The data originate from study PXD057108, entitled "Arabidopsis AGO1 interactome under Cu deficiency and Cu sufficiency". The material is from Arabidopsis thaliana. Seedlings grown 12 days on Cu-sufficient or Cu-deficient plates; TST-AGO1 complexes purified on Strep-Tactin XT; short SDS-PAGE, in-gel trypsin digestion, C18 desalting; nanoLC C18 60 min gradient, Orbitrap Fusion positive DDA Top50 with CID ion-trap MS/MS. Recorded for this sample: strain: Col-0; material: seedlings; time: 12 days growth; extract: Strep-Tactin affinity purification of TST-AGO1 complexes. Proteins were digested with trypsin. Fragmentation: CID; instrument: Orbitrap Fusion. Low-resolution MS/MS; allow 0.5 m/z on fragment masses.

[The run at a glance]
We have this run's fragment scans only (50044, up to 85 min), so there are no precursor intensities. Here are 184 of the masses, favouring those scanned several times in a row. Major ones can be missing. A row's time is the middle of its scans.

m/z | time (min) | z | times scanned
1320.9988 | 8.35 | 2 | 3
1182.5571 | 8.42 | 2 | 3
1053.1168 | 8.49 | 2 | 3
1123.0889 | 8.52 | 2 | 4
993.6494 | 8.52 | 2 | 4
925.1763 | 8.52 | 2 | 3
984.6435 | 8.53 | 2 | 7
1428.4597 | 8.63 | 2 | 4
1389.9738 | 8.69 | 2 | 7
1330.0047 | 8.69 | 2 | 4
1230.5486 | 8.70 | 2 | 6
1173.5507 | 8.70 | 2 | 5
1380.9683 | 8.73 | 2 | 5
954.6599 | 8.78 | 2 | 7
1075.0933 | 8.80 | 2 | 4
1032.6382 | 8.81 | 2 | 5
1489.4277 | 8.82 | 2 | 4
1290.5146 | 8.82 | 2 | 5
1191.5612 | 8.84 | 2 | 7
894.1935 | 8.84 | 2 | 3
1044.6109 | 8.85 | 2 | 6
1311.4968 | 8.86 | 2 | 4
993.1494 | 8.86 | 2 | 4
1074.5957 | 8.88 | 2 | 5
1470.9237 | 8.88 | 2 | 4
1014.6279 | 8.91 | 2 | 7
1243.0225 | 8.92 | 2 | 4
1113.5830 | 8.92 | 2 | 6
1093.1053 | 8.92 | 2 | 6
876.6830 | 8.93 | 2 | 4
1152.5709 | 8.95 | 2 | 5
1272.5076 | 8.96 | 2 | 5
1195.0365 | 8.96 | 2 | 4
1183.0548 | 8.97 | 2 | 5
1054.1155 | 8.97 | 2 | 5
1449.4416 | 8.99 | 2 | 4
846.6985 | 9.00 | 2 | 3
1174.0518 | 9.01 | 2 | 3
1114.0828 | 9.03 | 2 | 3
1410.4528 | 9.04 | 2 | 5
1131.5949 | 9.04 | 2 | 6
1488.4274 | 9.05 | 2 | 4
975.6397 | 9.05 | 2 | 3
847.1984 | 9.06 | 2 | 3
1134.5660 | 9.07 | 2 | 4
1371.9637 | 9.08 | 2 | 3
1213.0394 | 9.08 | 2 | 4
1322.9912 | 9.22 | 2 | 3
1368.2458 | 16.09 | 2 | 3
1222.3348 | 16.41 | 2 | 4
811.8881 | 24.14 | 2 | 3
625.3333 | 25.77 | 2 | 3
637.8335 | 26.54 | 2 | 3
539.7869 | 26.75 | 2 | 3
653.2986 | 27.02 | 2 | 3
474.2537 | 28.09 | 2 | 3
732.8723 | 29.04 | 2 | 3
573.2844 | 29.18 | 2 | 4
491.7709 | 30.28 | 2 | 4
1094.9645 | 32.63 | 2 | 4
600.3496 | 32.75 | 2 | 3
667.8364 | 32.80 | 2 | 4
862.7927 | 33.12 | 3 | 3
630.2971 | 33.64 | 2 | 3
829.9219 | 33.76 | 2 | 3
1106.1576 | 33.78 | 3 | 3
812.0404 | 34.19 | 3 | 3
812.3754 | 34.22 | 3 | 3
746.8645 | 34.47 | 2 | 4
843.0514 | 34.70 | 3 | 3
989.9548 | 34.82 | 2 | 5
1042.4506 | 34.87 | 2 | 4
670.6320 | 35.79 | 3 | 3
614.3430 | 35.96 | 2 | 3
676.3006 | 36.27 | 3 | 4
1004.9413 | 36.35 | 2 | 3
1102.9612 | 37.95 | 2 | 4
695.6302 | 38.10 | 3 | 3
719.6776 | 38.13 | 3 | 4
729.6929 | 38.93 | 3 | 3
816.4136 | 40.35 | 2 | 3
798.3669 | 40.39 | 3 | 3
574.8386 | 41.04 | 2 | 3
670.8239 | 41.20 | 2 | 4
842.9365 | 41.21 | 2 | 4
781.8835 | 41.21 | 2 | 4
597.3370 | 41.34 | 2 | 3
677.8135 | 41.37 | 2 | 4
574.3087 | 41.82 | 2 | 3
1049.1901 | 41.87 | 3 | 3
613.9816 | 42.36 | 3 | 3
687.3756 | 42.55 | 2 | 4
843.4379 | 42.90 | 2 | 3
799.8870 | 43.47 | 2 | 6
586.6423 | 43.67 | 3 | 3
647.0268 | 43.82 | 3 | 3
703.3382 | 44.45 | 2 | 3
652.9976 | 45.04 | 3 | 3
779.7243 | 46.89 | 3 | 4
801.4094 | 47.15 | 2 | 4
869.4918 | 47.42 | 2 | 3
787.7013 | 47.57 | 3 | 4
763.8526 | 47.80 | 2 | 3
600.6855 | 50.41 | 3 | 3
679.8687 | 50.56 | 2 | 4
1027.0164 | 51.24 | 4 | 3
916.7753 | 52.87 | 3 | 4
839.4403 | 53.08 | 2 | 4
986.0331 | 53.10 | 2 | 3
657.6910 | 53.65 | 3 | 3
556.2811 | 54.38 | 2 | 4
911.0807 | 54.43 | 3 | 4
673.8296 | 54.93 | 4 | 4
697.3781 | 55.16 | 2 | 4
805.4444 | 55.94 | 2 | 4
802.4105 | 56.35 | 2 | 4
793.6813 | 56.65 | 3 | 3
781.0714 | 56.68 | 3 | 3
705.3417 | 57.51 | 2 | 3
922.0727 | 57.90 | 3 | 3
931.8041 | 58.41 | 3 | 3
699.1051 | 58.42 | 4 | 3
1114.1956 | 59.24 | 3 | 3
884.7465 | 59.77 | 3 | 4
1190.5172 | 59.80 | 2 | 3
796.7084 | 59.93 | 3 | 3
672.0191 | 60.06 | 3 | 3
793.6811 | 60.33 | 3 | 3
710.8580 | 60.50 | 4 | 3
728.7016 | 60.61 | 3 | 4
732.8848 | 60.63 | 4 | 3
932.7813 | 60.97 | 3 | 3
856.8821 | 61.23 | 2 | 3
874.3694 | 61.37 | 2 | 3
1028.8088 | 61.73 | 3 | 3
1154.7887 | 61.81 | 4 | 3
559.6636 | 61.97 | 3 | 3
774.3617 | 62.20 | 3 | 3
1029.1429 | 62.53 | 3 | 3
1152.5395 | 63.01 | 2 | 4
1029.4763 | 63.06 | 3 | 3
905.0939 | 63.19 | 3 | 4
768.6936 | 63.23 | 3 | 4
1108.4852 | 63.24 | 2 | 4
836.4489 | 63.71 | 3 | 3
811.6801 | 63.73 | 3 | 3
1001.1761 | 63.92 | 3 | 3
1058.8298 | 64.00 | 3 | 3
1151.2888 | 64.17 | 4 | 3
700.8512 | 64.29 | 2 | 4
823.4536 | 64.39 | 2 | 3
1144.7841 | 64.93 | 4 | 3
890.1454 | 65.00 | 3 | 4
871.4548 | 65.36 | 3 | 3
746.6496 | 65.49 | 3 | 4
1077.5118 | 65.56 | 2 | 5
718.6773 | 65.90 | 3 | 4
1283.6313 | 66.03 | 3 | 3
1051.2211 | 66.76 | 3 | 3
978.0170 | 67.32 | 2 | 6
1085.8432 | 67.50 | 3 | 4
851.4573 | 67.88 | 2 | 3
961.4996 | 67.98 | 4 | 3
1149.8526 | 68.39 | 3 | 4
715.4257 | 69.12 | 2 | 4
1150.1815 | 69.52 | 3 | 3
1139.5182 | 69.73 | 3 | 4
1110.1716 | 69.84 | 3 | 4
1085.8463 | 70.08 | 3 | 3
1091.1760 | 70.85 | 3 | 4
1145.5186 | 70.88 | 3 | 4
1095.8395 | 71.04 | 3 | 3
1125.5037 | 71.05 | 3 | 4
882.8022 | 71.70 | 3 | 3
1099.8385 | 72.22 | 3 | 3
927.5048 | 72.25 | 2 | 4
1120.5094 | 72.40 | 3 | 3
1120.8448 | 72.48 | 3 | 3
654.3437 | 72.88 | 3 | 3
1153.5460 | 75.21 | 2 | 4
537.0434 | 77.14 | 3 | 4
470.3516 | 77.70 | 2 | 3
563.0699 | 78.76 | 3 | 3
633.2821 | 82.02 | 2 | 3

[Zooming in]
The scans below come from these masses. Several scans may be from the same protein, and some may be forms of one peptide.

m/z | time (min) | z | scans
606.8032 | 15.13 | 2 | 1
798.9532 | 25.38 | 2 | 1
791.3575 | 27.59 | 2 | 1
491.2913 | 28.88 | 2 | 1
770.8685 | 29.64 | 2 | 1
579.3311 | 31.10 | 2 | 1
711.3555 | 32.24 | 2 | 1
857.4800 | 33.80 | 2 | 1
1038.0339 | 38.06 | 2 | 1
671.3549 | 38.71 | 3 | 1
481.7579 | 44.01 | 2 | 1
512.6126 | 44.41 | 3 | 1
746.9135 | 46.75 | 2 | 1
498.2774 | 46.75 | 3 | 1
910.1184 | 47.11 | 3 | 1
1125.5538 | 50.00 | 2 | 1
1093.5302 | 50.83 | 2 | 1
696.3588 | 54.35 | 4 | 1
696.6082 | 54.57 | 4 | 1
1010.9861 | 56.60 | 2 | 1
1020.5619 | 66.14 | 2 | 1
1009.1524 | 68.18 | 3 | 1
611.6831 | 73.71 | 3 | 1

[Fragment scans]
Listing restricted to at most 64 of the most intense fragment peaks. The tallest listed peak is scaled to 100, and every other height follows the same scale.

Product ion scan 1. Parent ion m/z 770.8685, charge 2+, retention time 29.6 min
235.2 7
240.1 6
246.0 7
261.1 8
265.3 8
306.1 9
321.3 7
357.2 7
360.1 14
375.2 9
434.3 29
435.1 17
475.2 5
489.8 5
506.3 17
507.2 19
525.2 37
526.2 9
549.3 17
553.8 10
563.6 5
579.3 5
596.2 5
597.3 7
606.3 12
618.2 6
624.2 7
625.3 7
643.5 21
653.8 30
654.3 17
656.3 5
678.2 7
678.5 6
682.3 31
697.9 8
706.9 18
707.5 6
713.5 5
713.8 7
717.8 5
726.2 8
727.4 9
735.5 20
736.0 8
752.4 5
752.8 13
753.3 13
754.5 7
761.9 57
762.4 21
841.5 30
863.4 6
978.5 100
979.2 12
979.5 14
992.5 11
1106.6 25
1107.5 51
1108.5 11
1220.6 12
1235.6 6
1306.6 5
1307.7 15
Identified fragments: y3 +SSK (321.3) | y4 +L (434.3) | y5 +D (549.3) | y6 +E (678.5) | y7 +Y (841.5) | y8 +H (978.5) | y8^2 (489.8) | y9 +K (1106.6) | y9^2 (553.8) | y10 +E (1235.6) | y11 +A (1306.6) | y11^2 (653.8) | y12^2 +F (727.4) | b2 +SF (235.2) | b3 +A (306.1) | b7 (863.4) | b8 +E (992.5) | b9 +D (1107.5) | b10 +L (1220.6) | b11 +S (1307.7) | b12^2 +S (697.9) | b6-H2O (682.3) | prec-H2O^2 (761.9) | b9 13C (1108.5)
Likeliest peptide: SFAEKHYEDLSSK (confidence 99%)
From: Nucleoside diphosphate kinase 1 (NDK1, P39207)

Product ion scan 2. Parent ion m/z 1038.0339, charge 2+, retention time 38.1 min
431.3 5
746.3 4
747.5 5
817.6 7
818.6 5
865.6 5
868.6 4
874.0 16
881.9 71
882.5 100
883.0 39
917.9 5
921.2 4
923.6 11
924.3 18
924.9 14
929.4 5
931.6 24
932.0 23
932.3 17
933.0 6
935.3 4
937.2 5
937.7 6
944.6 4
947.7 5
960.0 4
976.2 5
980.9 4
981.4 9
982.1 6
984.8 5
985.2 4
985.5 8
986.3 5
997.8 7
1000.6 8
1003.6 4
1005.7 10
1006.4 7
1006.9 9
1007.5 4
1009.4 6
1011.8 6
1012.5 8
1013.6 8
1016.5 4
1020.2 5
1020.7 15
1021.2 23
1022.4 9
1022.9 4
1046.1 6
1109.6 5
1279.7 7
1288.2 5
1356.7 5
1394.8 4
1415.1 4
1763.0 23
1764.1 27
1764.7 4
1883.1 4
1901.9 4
Identified fragments: y3 +KQR (431.3) | y6 +SLD (746.3) | y7 +A (817.6) | y9 +TS (1005.7) | y16 (1763.0) | y16^2 (881.9) | y17^2 +V (931.6) | y18^2 +V (981.4) | b18-H2O (1883.1) | y7 13C (818.6) | y16 13C (1764.1)
Likeliest peptide: NVVPMQQSSVTSASLDKQR (confidence 90%)
From: RanBD1 domain-containing protein (C24_LOCUS17670, A0A5S9XRF1)

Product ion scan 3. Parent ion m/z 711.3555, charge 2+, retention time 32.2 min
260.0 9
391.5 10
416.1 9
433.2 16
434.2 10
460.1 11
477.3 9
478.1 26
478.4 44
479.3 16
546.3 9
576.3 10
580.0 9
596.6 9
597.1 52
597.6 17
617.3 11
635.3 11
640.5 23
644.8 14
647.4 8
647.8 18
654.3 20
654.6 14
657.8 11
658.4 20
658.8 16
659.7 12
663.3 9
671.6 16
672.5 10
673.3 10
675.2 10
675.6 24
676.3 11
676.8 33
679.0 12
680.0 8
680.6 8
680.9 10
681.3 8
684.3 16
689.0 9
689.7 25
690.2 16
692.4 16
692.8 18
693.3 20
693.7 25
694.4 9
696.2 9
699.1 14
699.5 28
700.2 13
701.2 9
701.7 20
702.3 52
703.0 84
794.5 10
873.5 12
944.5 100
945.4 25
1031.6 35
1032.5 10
Identified fragments: y4 (478.4) | y7 +SND (794.5) | b9 (944.5) | b10 +S (1031.6) | prec-H2O^2 (702.3) | y4 13C (479.3) | b9 13C (945.4) | b10 13C (1032.5)
Likeliest peptide: RAAISESNDSPFK (confidence 85%)
From: RanBD1 domain-containing protein (C24_LOCUS17670, A0A5S9XRF1)

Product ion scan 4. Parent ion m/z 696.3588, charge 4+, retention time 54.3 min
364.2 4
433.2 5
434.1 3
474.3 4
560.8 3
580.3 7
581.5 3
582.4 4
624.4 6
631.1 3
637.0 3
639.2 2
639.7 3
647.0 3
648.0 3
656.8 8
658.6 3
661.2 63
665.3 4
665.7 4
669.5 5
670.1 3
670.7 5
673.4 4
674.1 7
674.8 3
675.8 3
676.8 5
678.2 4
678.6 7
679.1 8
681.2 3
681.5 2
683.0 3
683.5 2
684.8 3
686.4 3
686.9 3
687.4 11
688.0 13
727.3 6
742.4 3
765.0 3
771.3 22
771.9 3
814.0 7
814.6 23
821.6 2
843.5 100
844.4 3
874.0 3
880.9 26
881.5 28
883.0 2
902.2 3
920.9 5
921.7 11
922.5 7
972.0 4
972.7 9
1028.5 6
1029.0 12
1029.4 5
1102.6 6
Identified fragments: y4 (433.2) | y5 +F (580.3) | y6 +F (727.3) | y23^3 (843.5) | y24^3 +I (880.9) | b7 (673.4) | b20^2 (1029.0) | b8-NH3 or y21^3 (771.3) | y5 13C (581.5)
Likeliest peptide: AAISESNDSPFKNAKPVEGIFFGTQK (confidence 99%)
From: RanBD1 domain-containing protein (C24_LOCUS17670, A0A5S9XRF1)

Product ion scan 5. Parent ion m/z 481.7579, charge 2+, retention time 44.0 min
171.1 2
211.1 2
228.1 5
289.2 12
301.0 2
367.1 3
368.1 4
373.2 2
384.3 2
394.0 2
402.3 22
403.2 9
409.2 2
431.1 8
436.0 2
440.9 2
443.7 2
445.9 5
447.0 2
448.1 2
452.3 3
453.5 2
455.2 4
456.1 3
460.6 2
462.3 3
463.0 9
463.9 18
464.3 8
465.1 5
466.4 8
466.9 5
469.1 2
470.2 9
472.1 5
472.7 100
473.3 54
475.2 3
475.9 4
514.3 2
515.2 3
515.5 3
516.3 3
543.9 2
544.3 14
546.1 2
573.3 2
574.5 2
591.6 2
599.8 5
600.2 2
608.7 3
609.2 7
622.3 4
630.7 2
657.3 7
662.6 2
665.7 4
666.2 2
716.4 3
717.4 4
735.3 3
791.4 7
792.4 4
Identified fragments: y2 +NR (289.2) | y3 +L (402.3) | y4 +L (515.5) | b4 (448.1) | y3-H2O (384.3) | b4-NH3 (431.1) | b5-NH3 (544.3) | b6-NH3 (657.3) | prec-H2O^2 (472.7)
Likeliest peptide: QGDFLLNR (confidence 45%)
From: 26S proteasome non-ATPase regulatory subunit 6 homolog (RPN7, Q93Y35), if the peptide is right

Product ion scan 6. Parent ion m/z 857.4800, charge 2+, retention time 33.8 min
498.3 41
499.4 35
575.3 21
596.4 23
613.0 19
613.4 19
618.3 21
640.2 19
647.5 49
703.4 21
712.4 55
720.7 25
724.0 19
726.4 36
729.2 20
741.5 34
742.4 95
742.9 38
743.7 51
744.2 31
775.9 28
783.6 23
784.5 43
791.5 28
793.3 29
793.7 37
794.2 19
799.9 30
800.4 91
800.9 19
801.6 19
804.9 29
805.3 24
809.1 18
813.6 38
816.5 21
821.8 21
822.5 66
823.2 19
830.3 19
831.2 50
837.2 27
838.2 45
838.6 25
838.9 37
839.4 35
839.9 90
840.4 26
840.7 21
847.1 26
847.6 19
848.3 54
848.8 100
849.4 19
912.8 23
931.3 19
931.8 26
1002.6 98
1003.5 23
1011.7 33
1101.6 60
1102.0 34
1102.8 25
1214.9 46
Identified fragments: y5 (575.3) | y6 +K (703.4) | y8 +EV (931.8) | y9 +A (1002.6) | y10 +V (1101.6) | y11 +L (1214.9) | y13^2 +NK (729.2) | y14^2 +E (793.7) | b6 (613.4) | b7 +V (712.4) | b8 +A (783.6) | b10 +EV (1011.7) | b6-NH3 (596.4) | prec-H2O^2 (848.8) | y9 13C (1003.5)
Likeliest peptide: GAENKLVAEVKNTNVK (confidence 99%)
From: RanBD1 domain-containing protein (C24_LOCUS17670, A0A5S9XRF1)

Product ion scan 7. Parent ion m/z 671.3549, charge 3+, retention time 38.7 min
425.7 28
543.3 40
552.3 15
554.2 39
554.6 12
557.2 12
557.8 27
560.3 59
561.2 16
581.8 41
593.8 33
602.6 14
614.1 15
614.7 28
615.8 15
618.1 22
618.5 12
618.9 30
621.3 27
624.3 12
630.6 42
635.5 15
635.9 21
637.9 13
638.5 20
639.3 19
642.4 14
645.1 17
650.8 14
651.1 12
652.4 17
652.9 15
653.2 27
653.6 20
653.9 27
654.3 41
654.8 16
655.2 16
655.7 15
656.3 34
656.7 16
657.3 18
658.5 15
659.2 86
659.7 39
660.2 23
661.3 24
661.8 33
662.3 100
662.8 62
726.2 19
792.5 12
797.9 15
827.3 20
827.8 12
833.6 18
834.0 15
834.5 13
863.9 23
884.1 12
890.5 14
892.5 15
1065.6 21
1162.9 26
Identified fragments: y4 (552.3) | y9 (1065.6) | y10^2 +P (581.8) | y11^2 +P (630.6) | y16^2 (892.5) | b6 (656.3)
Likeliest peptide: VENKANPPPPTTVDYITR (confidence 90%)
From: Protein transport protein SEC24 B (SEC24B, Q9M291)

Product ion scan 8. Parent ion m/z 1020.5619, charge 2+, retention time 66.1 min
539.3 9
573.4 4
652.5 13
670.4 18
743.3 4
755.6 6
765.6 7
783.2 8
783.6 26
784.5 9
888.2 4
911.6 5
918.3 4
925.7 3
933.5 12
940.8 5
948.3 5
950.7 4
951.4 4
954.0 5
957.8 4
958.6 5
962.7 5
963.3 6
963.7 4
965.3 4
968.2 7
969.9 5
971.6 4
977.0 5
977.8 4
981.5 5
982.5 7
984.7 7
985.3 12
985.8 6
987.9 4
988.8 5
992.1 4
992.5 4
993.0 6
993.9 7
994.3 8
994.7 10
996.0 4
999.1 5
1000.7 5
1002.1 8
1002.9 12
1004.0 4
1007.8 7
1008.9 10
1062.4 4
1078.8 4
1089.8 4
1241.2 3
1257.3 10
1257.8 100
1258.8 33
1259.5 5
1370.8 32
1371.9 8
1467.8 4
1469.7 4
Identified fragments: y6 (573.4) | y12 (1257.8) | y13 +I (1370.8) | b6 (670.4) | b7 +I (783.6) | b9 +PN (994.7) | b13 (1467.8) | b6-H2O (652.5) | b7-H2O (765.6) | a7 (755.6) | b7 13C (784.5) | y12 13C (1258.8) | y13 13C (1371.9)
Likeliest peptide: LSQIEVIPNC(cam)SILAAVGQK (confidence 90%)
From: Bifunctional aspartokinase/homoserine dehydrogenase 2, chloroplastic (AKHSDH2, O81852)

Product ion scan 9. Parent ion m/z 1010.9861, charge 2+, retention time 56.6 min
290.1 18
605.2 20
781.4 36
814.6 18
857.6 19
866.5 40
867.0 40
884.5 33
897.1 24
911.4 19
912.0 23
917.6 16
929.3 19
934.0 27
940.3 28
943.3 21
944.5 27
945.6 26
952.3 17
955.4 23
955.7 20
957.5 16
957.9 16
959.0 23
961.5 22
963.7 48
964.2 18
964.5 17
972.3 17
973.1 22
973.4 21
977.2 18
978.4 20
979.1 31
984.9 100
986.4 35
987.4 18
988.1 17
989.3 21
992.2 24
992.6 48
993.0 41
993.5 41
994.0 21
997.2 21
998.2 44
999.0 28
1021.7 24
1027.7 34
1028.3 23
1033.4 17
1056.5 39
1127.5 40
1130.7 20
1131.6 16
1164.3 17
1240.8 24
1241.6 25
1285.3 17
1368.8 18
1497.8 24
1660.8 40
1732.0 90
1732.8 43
Identified fragments: y3 +PSS (290.1) | y7 (781.4) | b8 (884.5) | b9 +A (955.4) | b10 +T (1056.5) | b11 +A (1127.5) | b12 +I (1240.8) | b13 +Q (1368.8) | b14 +E (1497.8) | b15 +Y (1660.8) | b16 +A (1732.0) | b8-H2O or b16^2 (866.5) | b16 13C (1732.8)
Likeliest peptide: NAEARDNLATAIQEYAPSS (confidence 99%)
From: RanBD1 domain-containing protein (C24_LOCUS17670, A0A5S9XRF1)

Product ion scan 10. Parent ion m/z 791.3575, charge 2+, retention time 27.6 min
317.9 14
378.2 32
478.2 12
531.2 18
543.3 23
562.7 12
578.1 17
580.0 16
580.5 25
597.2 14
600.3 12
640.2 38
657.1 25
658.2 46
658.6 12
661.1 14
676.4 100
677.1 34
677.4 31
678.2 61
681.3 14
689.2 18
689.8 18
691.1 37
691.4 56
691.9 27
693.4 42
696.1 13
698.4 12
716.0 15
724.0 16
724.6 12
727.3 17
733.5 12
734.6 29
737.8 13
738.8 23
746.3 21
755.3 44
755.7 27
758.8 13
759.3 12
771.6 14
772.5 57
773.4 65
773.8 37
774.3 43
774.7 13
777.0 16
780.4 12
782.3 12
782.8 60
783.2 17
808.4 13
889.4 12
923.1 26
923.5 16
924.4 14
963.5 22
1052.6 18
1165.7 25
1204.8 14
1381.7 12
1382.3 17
Identified fragments: y3 +C(cam)AK (378.2) | y5 +SD (580.5) | y6 +L (693.4) | y7 +D (808.4) | y8 +D (923.5) | y10 +NK (1165.7) | y12 +SE (1381.7) | y12^2 (691.4) | b5 (531.2) | b8 +KDD (889.4) | prec-H2O^2 (782.3)
Likeliest peptide: SLSENKDDLSDC(cam)AK (confidence 99%)
From: Prolyl 4-hydroxylase 2 (P4H2, F4JAU3)

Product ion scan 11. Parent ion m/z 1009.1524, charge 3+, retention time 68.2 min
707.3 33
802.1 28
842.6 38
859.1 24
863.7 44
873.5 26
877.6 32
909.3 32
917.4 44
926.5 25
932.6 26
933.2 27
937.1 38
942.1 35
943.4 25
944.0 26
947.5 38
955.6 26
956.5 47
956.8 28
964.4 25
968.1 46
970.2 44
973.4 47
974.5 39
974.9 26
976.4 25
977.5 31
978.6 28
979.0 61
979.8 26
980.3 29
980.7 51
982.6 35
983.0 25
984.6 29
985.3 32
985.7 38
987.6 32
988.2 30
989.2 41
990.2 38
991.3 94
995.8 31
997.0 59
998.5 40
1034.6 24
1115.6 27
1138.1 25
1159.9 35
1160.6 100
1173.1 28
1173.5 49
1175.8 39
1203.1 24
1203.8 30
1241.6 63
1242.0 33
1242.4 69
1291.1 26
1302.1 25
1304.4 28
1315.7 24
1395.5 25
Identified fragments: y9 (1115.6) | y16^2 (917.4) | y17^2 +Y (998.5) | y20^2 +YC(cam)Y (1241.6) | y21^2 +V (1291.1) | y24^3 +GGQ (942.1) | b7 (707.3) | b21^2 (1173.5)
Likeliest peptide: TTGGQVYC(cam)YYPFSALSDPPKLYNDLR (confidence 90%)
From: Protein transport protein SEC24 B (SEC24B, Q9M291)

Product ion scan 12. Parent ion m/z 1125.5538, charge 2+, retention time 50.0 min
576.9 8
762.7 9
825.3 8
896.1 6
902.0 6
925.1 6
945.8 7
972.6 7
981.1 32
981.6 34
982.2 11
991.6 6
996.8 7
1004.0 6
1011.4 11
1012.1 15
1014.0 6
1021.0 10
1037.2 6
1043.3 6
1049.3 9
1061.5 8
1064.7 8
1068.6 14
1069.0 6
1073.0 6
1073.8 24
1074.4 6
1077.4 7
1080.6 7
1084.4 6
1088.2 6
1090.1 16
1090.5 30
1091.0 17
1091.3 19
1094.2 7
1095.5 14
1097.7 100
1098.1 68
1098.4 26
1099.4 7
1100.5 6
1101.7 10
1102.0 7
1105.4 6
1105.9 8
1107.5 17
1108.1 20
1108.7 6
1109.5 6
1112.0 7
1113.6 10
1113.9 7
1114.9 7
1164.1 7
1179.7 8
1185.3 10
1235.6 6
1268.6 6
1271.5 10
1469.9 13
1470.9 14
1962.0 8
Identified fragments: y19^2 (1011.4) | b10 (1113.6) | b14 (1469.9) | b18^2 (981.1) | y10-NH3 (1049.3) | b10-H2O (1095.5) | b12-NH3 (1268.6) | a9 (972.6) | b14 13C (1470.9)
Likeliest peptide: TKNAEARDNLATAIQEYAPSS (confidence 90%)
From: RanBD1 domain-containing protein (C24_LOCUS17670, A0A5S9XRF1)

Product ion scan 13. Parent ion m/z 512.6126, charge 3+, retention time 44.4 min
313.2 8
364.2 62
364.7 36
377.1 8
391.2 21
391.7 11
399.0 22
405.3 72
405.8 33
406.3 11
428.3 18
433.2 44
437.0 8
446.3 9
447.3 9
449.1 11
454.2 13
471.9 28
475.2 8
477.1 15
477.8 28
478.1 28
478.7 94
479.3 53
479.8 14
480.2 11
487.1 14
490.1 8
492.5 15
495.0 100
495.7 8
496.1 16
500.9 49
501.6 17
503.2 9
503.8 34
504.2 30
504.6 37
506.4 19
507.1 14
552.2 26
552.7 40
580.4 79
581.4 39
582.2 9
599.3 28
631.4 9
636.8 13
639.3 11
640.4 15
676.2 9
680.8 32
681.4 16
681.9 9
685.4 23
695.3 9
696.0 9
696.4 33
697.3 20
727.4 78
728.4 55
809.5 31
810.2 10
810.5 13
Relative to scan 4, this peptide measures about 1246.59 Da lighter. Recurring here: scan 4's y4, y5 and y6. Shifted by that mass, divided by the ion's charge: scan 4's b20^2 to 405.3 (b8^2 here).
Identified fragments: y4 (433.2) | y5 +F (580.4) | y6 +F (727.4) | y6^2 (364.2) | b6 (639.3) | b7 +G (696.4) | b8 +I (809.5) | b8^2 (405.3) | b9^2 +F (478.7) | b10^2 +F (552.7) | b12^2 +GT (631.4) | b13^2 +Q (695.3) | y5 13C (581.4) | b7 13C (697.3)
Likeliest peptide: NAKPVEGIFFGTQK (confidence 99%)
From: RanBD1 domain-containing protein (C24_LOCUS17670, A0A5S9XRF1)

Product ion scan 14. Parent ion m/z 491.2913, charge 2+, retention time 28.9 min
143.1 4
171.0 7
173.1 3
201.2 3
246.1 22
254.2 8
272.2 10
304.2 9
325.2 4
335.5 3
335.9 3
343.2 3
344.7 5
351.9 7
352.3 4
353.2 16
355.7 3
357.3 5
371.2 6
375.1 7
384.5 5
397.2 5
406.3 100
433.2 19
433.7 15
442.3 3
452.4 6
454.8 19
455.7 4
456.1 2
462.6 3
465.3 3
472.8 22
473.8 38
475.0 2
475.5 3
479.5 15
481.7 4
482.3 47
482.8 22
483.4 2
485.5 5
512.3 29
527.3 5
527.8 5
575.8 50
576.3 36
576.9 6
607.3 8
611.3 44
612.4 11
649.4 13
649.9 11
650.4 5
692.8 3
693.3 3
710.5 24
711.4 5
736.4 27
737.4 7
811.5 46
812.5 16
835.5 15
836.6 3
Identified fragments: y2 +VK (246.1) | y3 +E (375.1) | y4 +H (512.3) | y5 +V (611.3) | y6 +V (710.5) | y6^2 (355.7) | y7 +T (811.5) | y7^2 (406.3) | b3 +GIT (272.2) | b4 +V (371.2) | b6 +VH (607.3) | b6^2 (304.2) | b7 +E (736.4) | b8 +V (835.5) | y3-H2O (357.3) | b3-H2O (254.2) | b4-H2O (353.2) | b5-H2O (452.4) | a2 (143.1) | a4 (343.2) | prec-H2O^2 (482.3) | y5 13C (612.4) | y6 13C (711.4) | b7 13C (737.4) | y7 13C (812.5) | b8 13C (836.6)
Likeliest peptide: GITVVHEVK (confidence 99%)
From: RanBD1 domain-containing protein (C24_LOCUS17670, A0A5S9XRF1)

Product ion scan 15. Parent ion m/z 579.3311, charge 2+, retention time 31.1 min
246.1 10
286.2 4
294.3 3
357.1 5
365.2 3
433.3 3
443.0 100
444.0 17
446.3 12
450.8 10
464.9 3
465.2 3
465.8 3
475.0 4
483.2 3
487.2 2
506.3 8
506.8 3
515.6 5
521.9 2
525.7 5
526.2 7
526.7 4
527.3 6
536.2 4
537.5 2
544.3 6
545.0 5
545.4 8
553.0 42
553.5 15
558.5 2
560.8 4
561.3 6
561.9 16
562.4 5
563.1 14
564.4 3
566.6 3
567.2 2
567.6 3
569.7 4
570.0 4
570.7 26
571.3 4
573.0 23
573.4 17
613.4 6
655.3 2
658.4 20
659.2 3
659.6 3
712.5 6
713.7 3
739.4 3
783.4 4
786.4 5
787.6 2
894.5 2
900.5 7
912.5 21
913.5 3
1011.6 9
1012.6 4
Against scan 6, this peptide measures about 556.30 Da lighter. The peaks in common include that scan's b6, b7, b8 and b10. Moved by the same mass, divided by the ion's charge: that scan's y9 to 446.3 (y4 here), y10 to 545.4 (y5 here), y11 to 658.4 (y6 here), y13^2 to 450.8 (y8^2 here).
Identified fragments: y2 +VK (246.1) | y4 +AE (446.3) | y5 +V (545.4) | y6 +L (658.4) | y8 +NK (900.5) | y8^2 (450.8) | b6 (613.4) | b7 +V (712.5) | b8 +A (783.4) | b9 +E (912.5) | b10 +V (1011.6) | b5-NH3 (483.2) | b9-H2O (894.5) | b10^2 or y9-H2O^2 (506.3) | prec-H2O^2 (570.7) | b9 13C (913.5)
Likeliest peptide: GAENKLVAEVK (confidence 99%)
From: RanBD1 domain-containing protein (C24_LOCUS17670, A0A5S9XRF1)

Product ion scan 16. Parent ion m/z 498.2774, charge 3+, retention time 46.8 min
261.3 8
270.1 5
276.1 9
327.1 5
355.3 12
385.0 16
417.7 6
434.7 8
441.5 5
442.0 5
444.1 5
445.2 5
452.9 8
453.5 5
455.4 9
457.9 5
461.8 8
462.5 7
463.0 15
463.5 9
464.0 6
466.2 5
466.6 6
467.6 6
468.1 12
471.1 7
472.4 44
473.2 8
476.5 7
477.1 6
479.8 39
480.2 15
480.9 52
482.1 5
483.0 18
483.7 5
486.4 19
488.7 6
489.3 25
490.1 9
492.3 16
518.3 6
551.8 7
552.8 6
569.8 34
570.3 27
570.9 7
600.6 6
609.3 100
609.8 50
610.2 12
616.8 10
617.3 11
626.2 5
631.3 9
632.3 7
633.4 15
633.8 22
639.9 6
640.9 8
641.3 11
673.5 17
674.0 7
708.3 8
Identified fragments: y2 +NK (261.3) | y4 +KE (518.3) | y5 +L (631.3) | y7^2 +SW (452.9) | y10^2 +DVV (609.3) | y11^2 +K (673.5) | b2 +FK (276.1) | b10^2 (616.8)
Likeliest peptide: FKDVVSWLKENK (confidence 99%)
From: RanBD1 domain-containing protein (C24_LOCUS17670, A0A5S9XRF1)

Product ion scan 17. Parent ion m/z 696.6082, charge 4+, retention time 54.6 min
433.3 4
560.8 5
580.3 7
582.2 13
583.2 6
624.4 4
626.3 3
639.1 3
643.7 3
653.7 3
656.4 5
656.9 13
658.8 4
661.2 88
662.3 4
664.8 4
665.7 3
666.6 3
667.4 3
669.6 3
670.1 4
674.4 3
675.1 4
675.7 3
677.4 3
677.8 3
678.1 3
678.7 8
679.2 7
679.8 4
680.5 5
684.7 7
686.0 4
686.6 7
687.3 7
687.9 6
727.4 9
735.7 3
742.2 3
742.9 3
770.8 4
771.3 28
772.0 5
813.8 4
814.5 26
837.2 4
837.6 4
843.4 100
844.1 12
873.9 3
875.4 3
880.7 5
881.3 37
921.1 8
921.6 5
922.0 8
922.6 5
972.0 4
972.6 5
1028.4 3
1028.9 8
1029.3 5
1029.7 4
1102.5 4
Identified fragments: y4 (433.3) | y5 +F (580.3) | y6 +F (727.4) | y22^3 (814.5) | y23^3 +S (843.4) | y24^3 +I (881.3) | b9 (875.4) | b8-NH3 or y21^3 (771.3)
Likeliest peptide: AAISESNDSPFKNAKPVEGIFFGTQK picked at isotope +1 (confidence 95%)
From: RanBD1 domain-containing protein (C24_LOCUS17670, A0A5S9XRF1)

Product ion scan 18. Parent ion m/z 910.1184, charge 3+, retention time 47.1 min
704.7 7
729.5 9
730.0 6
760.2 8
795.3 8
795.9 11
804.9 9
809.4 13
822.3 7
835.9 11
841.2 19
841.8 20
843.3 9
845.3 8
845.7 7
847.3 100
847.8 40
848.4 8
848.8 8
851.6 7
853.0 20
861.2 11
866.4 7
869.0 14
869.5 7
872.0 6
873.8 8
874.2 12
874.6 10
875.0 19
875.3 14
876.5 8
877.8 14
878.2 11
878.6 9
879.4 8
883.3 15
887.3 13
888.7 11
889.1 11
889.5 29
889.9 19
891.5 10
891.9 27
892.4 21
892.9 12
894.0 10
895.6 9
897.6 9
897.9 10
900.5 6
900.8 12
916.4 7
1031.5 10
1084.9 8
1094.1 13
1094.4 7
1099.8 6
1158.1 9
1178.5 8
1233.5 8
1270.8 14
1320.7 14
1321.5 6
Identified fragments: y8 (916.4) | y9 +D (1031.5) | y11 +SD (1233.5) | y12 +S (1320.7) | y23^3 (847.3) | b12 (1270.8) | b13^2 +H (704.7) | y13^2 or y20^3 (729.5) | y12 13C (1321.5)
Likeliest peptide: TSPQKNALVAIFHSSDDSNENVTPR picked at isotope +1 (confidence 60%)
From: RanBD1 domain-containing protein (C24_LOCUS17670, A0A5S9XRF1), if the peptide is right

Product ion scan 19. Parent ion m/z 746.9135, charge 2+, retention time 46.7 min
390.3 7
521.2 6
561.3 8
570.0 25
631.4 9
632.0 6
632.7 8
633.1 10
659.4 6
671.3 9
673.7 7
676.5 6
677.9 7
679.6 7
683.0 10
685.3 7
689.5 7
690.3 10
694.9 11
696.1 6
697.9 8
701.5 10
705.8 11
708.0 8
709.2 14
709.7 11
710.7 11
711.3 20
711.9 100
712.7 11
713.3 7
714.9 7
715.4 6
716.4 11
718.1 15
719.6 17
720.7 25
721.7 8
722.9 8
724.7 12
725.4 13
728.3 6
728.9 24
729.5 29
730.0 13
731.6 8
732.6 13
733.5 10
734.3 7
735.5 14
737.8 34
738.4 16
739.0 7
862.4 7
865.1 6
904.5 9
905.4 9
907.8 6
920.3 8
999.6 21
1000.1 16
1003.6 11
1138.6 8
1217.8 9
Identified fragments: y3 +ENK (390.3) | y5 +LK (631.4) | y7 +SW (904.5) | y8 +V (1003.6) | y10 +DV (1217.8) | b6 (676.5) | b7 +W (862.4) | b6-NH3 (659.4) | a5 (561.3) | prec-H2O^2 (737.8)
Likeliest peptide: FKDVVSWLKENK (confidence 90%)
From: RanBD1 domain-containing protein (C24_LOCUS17670, A0A5S9XRF1)

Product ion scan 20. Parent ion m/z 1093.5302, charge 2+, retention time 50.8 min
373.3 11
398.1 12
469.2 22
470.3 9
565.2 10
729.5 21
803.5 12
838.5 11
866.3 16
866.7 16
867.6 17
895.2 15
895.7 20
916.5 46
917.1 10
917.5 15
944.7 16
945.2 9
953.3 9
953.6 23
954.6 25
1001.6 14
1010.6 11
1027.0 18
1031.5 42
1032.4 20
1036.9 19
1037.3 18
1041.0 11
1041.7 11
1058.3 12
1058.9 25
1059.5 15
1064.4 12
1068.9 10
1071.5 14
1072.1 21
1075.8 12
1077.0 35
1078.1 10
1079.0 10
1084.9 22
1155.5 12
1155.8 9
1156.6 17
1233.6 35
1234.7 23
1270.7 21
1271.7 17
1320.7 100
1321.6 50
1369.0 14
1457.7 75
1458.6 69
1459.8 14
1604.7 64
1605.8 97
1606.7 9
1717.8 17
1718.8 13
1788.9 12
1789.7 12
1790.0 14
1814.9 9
Identified fragments: y3 +TPR (373.3) | y8 (916.5) | y9 +D (1031.5) | y11 +SD (1233.6) | y12 +S (1320.7) | y13 +H (1457.7) | y14 +F (1604.7) | y15 +I (1717.8) | y16 +A (1788.9) | y16^2 (895.2) | y17^2 +V (944.7) | b5 (469.2) | b7 +IF (729.5) | b8 +H (866.7) | b9 +S (953.6) | b11 +SD (1155.5) | b12 +D (1270.7) | a8 (838.5) | prec-H2O^2 (1084.9) | b5 13C (470.3) | y9 13C (1032.4) | y11 13C (1234.7) | b12 13C (1271.7) | y12 13C (1321.6) | y13 13C (1458.6) | y15 13C (1718.8)
Likeliest peptide: NALVAIFHSSDDSNENVTPR (confidence 99%)
From: RanBD1 domain-containing protein (C24_LOCUS17670, A0A5S9XRF1)

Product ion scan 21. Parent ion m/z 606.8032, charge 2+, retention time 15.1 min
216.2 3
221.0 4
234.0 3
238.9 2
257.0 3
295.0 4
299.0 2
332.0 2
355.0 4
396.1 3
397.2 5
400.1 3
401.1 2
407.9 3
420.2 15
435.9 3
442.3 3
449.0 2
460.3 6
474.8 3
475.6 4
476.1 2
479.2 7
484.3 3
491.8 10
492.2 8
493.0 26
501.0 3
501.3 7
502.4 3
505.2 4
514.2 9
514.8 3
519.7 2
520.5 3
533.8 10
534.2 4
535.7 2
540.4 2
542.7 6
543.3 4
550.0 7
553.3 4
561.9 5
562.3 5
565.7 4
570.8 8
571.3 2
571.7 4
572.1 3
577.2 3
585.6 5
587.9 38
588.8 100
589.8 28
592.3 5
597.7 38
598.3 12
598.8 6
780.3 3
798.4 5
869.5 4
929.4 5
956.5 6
Identified fragments: y4 (484.3) | y7 +GEK (798.4) | y8 +A (869.5) | y9 +S (956.5) | y10^2 +A (514.2) | b3 +ANA (257.0) | b10 (929.4) | b11^2 +H (533.8) | b5-H2O (397.2) | prec-H2O^2 (597.7)
Likeliest peptide: ANASAGEKEAHK (confidence 99%)
From: Protein transport protein SEC24 B (SEC24B, Q9M291)

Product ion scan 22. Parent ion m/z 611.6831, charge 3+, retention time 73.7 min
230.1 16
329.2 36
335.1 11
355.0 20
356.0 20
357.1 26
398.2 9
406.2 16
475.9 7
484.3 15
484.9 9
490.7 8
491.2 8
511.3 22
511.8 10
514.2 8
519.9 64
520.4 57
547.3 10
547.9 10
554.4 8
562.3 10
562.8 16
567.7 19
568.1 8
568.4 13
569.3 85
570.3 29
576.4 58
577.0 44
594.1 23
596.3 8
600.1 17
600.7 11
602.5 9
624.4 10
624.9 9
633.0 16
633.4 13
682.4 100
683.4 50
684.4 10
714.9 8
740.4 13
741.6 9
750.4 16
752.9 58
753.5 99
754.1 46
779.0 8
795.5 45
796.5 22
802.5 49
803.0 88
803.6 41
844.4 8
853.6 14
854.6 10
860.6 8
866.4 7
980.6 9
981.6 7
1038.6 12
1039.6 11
Identified fragments: y3 +GMK (335.1) | y4 +A (406.2) | y5 +Y (569.3) | y6 +L (682.4) | y7 +L (795.5) | y8 +A (866.4) | y9 +N (980.6) | y9^2 (490.7) | y10^2 +L (547.3) | y14^2 (752.9) | y15^2 +V (802.5) | b2 +ND (230.1) | b3 +V (329.2) | b5 +GK (514.2) | b7 +LL (740.4) | b8 +L (853.6) | b9^2 +N (484.3) | b10 +A (1038.6) | b10^2 (519.9) | b11^2 +L (576.4) | b12^2 +L (633.0) | b13^2 +Y (714.9) | y5 13C (570.3) | y6 13C (683.4) | y7 13C (796.5) | b8 13C (854.6) | y9 13C (981.6)
Likeliest peptide: NDVGKLLLNALLYAGMK (confidence 99%)
From: RanBD1 domain-containing protein (C24_LOCUS17670, A0A5S9XRF1)

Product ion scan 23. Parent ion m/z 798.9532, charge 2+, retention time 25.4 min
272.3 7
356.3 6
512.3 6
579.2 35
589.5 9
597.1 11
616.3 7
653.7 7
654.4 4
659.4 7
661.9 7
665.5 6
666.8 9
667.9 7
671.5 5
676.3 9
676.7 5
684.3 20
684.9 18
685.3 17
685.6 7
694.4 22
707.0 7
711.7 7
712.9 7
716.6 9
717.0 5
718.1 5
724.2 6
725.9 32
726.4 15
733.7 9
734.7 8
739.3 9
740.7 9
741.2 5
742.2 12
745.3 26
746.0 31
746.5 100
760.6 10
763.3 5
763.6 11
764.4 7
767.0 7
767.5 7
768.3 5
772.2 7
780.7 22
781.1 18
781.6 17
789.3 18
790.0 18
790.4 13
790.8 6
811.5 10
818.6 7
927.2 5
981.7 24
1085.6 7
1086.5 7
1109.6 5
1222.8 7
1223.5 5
Relative to scan 14, this peptide measures about 615.32 Da heavier. The peaks in common include that scan's y4 and y7. Moved by the same mass: scan 14's b6 to 1222.8 (b11 here).
Identified fragments: y4 (512.3) | y7 +TVV (811.5) | y9 +GI (981.7) | y10 +K (1109.6) | y12^2 +EE (684.3) | b5 (616.3) | b10 (1085.6) | b11 +H (1222.8) | b13^2 or y13-H2O^2 (725.9) | prec-H2O^2 (790.0)
Likeliest peptide: KTEEKGITVVHEVK (confidence 99%)
From: RanBD1 domain-containing protein (C24_LOCUS17670, A0A5S9XRF1)

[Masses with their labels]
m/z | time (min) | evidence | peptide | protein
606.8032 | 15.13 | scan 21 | ANASAGEKEAHK | SEC24B
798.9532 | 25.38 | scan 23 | KTEEKGITVVHEVK | RanBD1 domain-containing protein (A0A5S9XRF1)
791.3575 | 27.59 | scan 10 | SLSENKDDLSDC(cam)AK | P4H2
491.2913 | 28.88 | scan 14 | GITVVHEVK | RanBD1 domain-containing protein (A0A5S9XRF1)
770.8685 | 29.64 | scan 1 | SFAEKHYEDLSSK | NDK1
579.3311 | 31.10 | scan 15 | GAENKLVAEVK | RanBD1 domain-containing protein (A0A5S9XRF1)
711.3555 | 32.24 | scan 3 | RAAISESNDSPFK | RanBD1 domain-containing protein (A0A5S9XRF1)
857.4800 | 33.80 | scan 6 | GAENKLVAEVKNTNVK | RanBD1 domain-containing protein (A0A5S9XRF1)
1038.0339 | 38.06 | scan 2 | NVVPMQQSSVTSASLDKQR | RanBD1 domain-containing protein (A0A5S9XRF1)
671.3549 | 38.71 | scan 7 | VENKANPPPPTTVDYITR | SEC24B
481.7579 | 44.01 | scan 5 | QGDFLLNR (only a guess) | RPN7, if the peptide is right
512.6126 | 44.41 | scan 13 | NAKPVEGIFFGTQK | RanBD1 domain-containing protein (A0A5S9XRF1)
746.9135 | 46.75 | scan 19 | FKDVVSWLKENK | RanBD1 domain-containing protein (A0A5S9XRF1)
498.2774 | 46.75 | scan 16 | FKDVVSWLKENK | RanBD1 domain-containing protein (A0A5S9XRF1)
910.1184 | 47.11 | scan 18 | TSPQKNALVAIFHSSDDSNENVTPR picked at isotope +1 (uncertain) | RanBD1 domain-containing protein (A0A5S9XRF1), if the peptide is right
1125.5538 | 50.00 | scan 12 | TKNAEARDNLATAIQEYAPSS | RanBD1 domain-containing protein (A0A5S9XRF1)
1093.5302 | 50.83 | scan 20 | NALVAIFHSSDDSNENVTPR | RanBD1 domain-containing protein (A0A5S9XRF1)
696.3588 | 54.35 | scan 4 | AAISESNDSPFKNAKPVEGIFFGTQK | RanBD1 domain-containing protein (A0A5S9XRF1)
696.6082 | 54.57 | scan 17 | AAISESNDSPFKNAKPVEGIFFGTQK picked at isotope +1 | RanBD1 domain-containing protein (A0A5S9XRF1)
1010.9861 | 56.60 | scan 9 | NAEARDNLATAIQEYAPSS | RanBD1 domain-containing protein (A0A5S9XRF1)
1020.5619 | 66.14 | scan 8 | LSQIEVIPNC(cam)SILAAVGQK | AKHSDH2
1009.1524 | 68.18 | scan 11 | TTGGQVYC(cam)YYPFSALSDPPKLYNDLR | SEC24B
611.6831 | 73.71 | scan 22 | NDVGKLLLNALLYAGMK | RanBD1 domain-containing protein (A0A5S9XRF1)

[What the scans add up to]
- Scans 2, 3, 4, 6, 9, 12, 13, 14, 15, 16, 17, 19, 20, 22 and 23: 13 peptides of RanBD1 domain-containing protein (C24_LOCUS17670, A0A5S9XRF1). These scans cover residues 6-51, 100-111, 123-138, 317-330, 376-392, 398-417 and 423-443 of its 443 residues. Scan 18 may belong here too.
- Scans 7, 11 and 21: 3 peptides of Protein transport protein SEC24 B (SEC24B, Q9M291). These scans cover residues 355-372, 662-673 and 717-742 of its 1096 residues.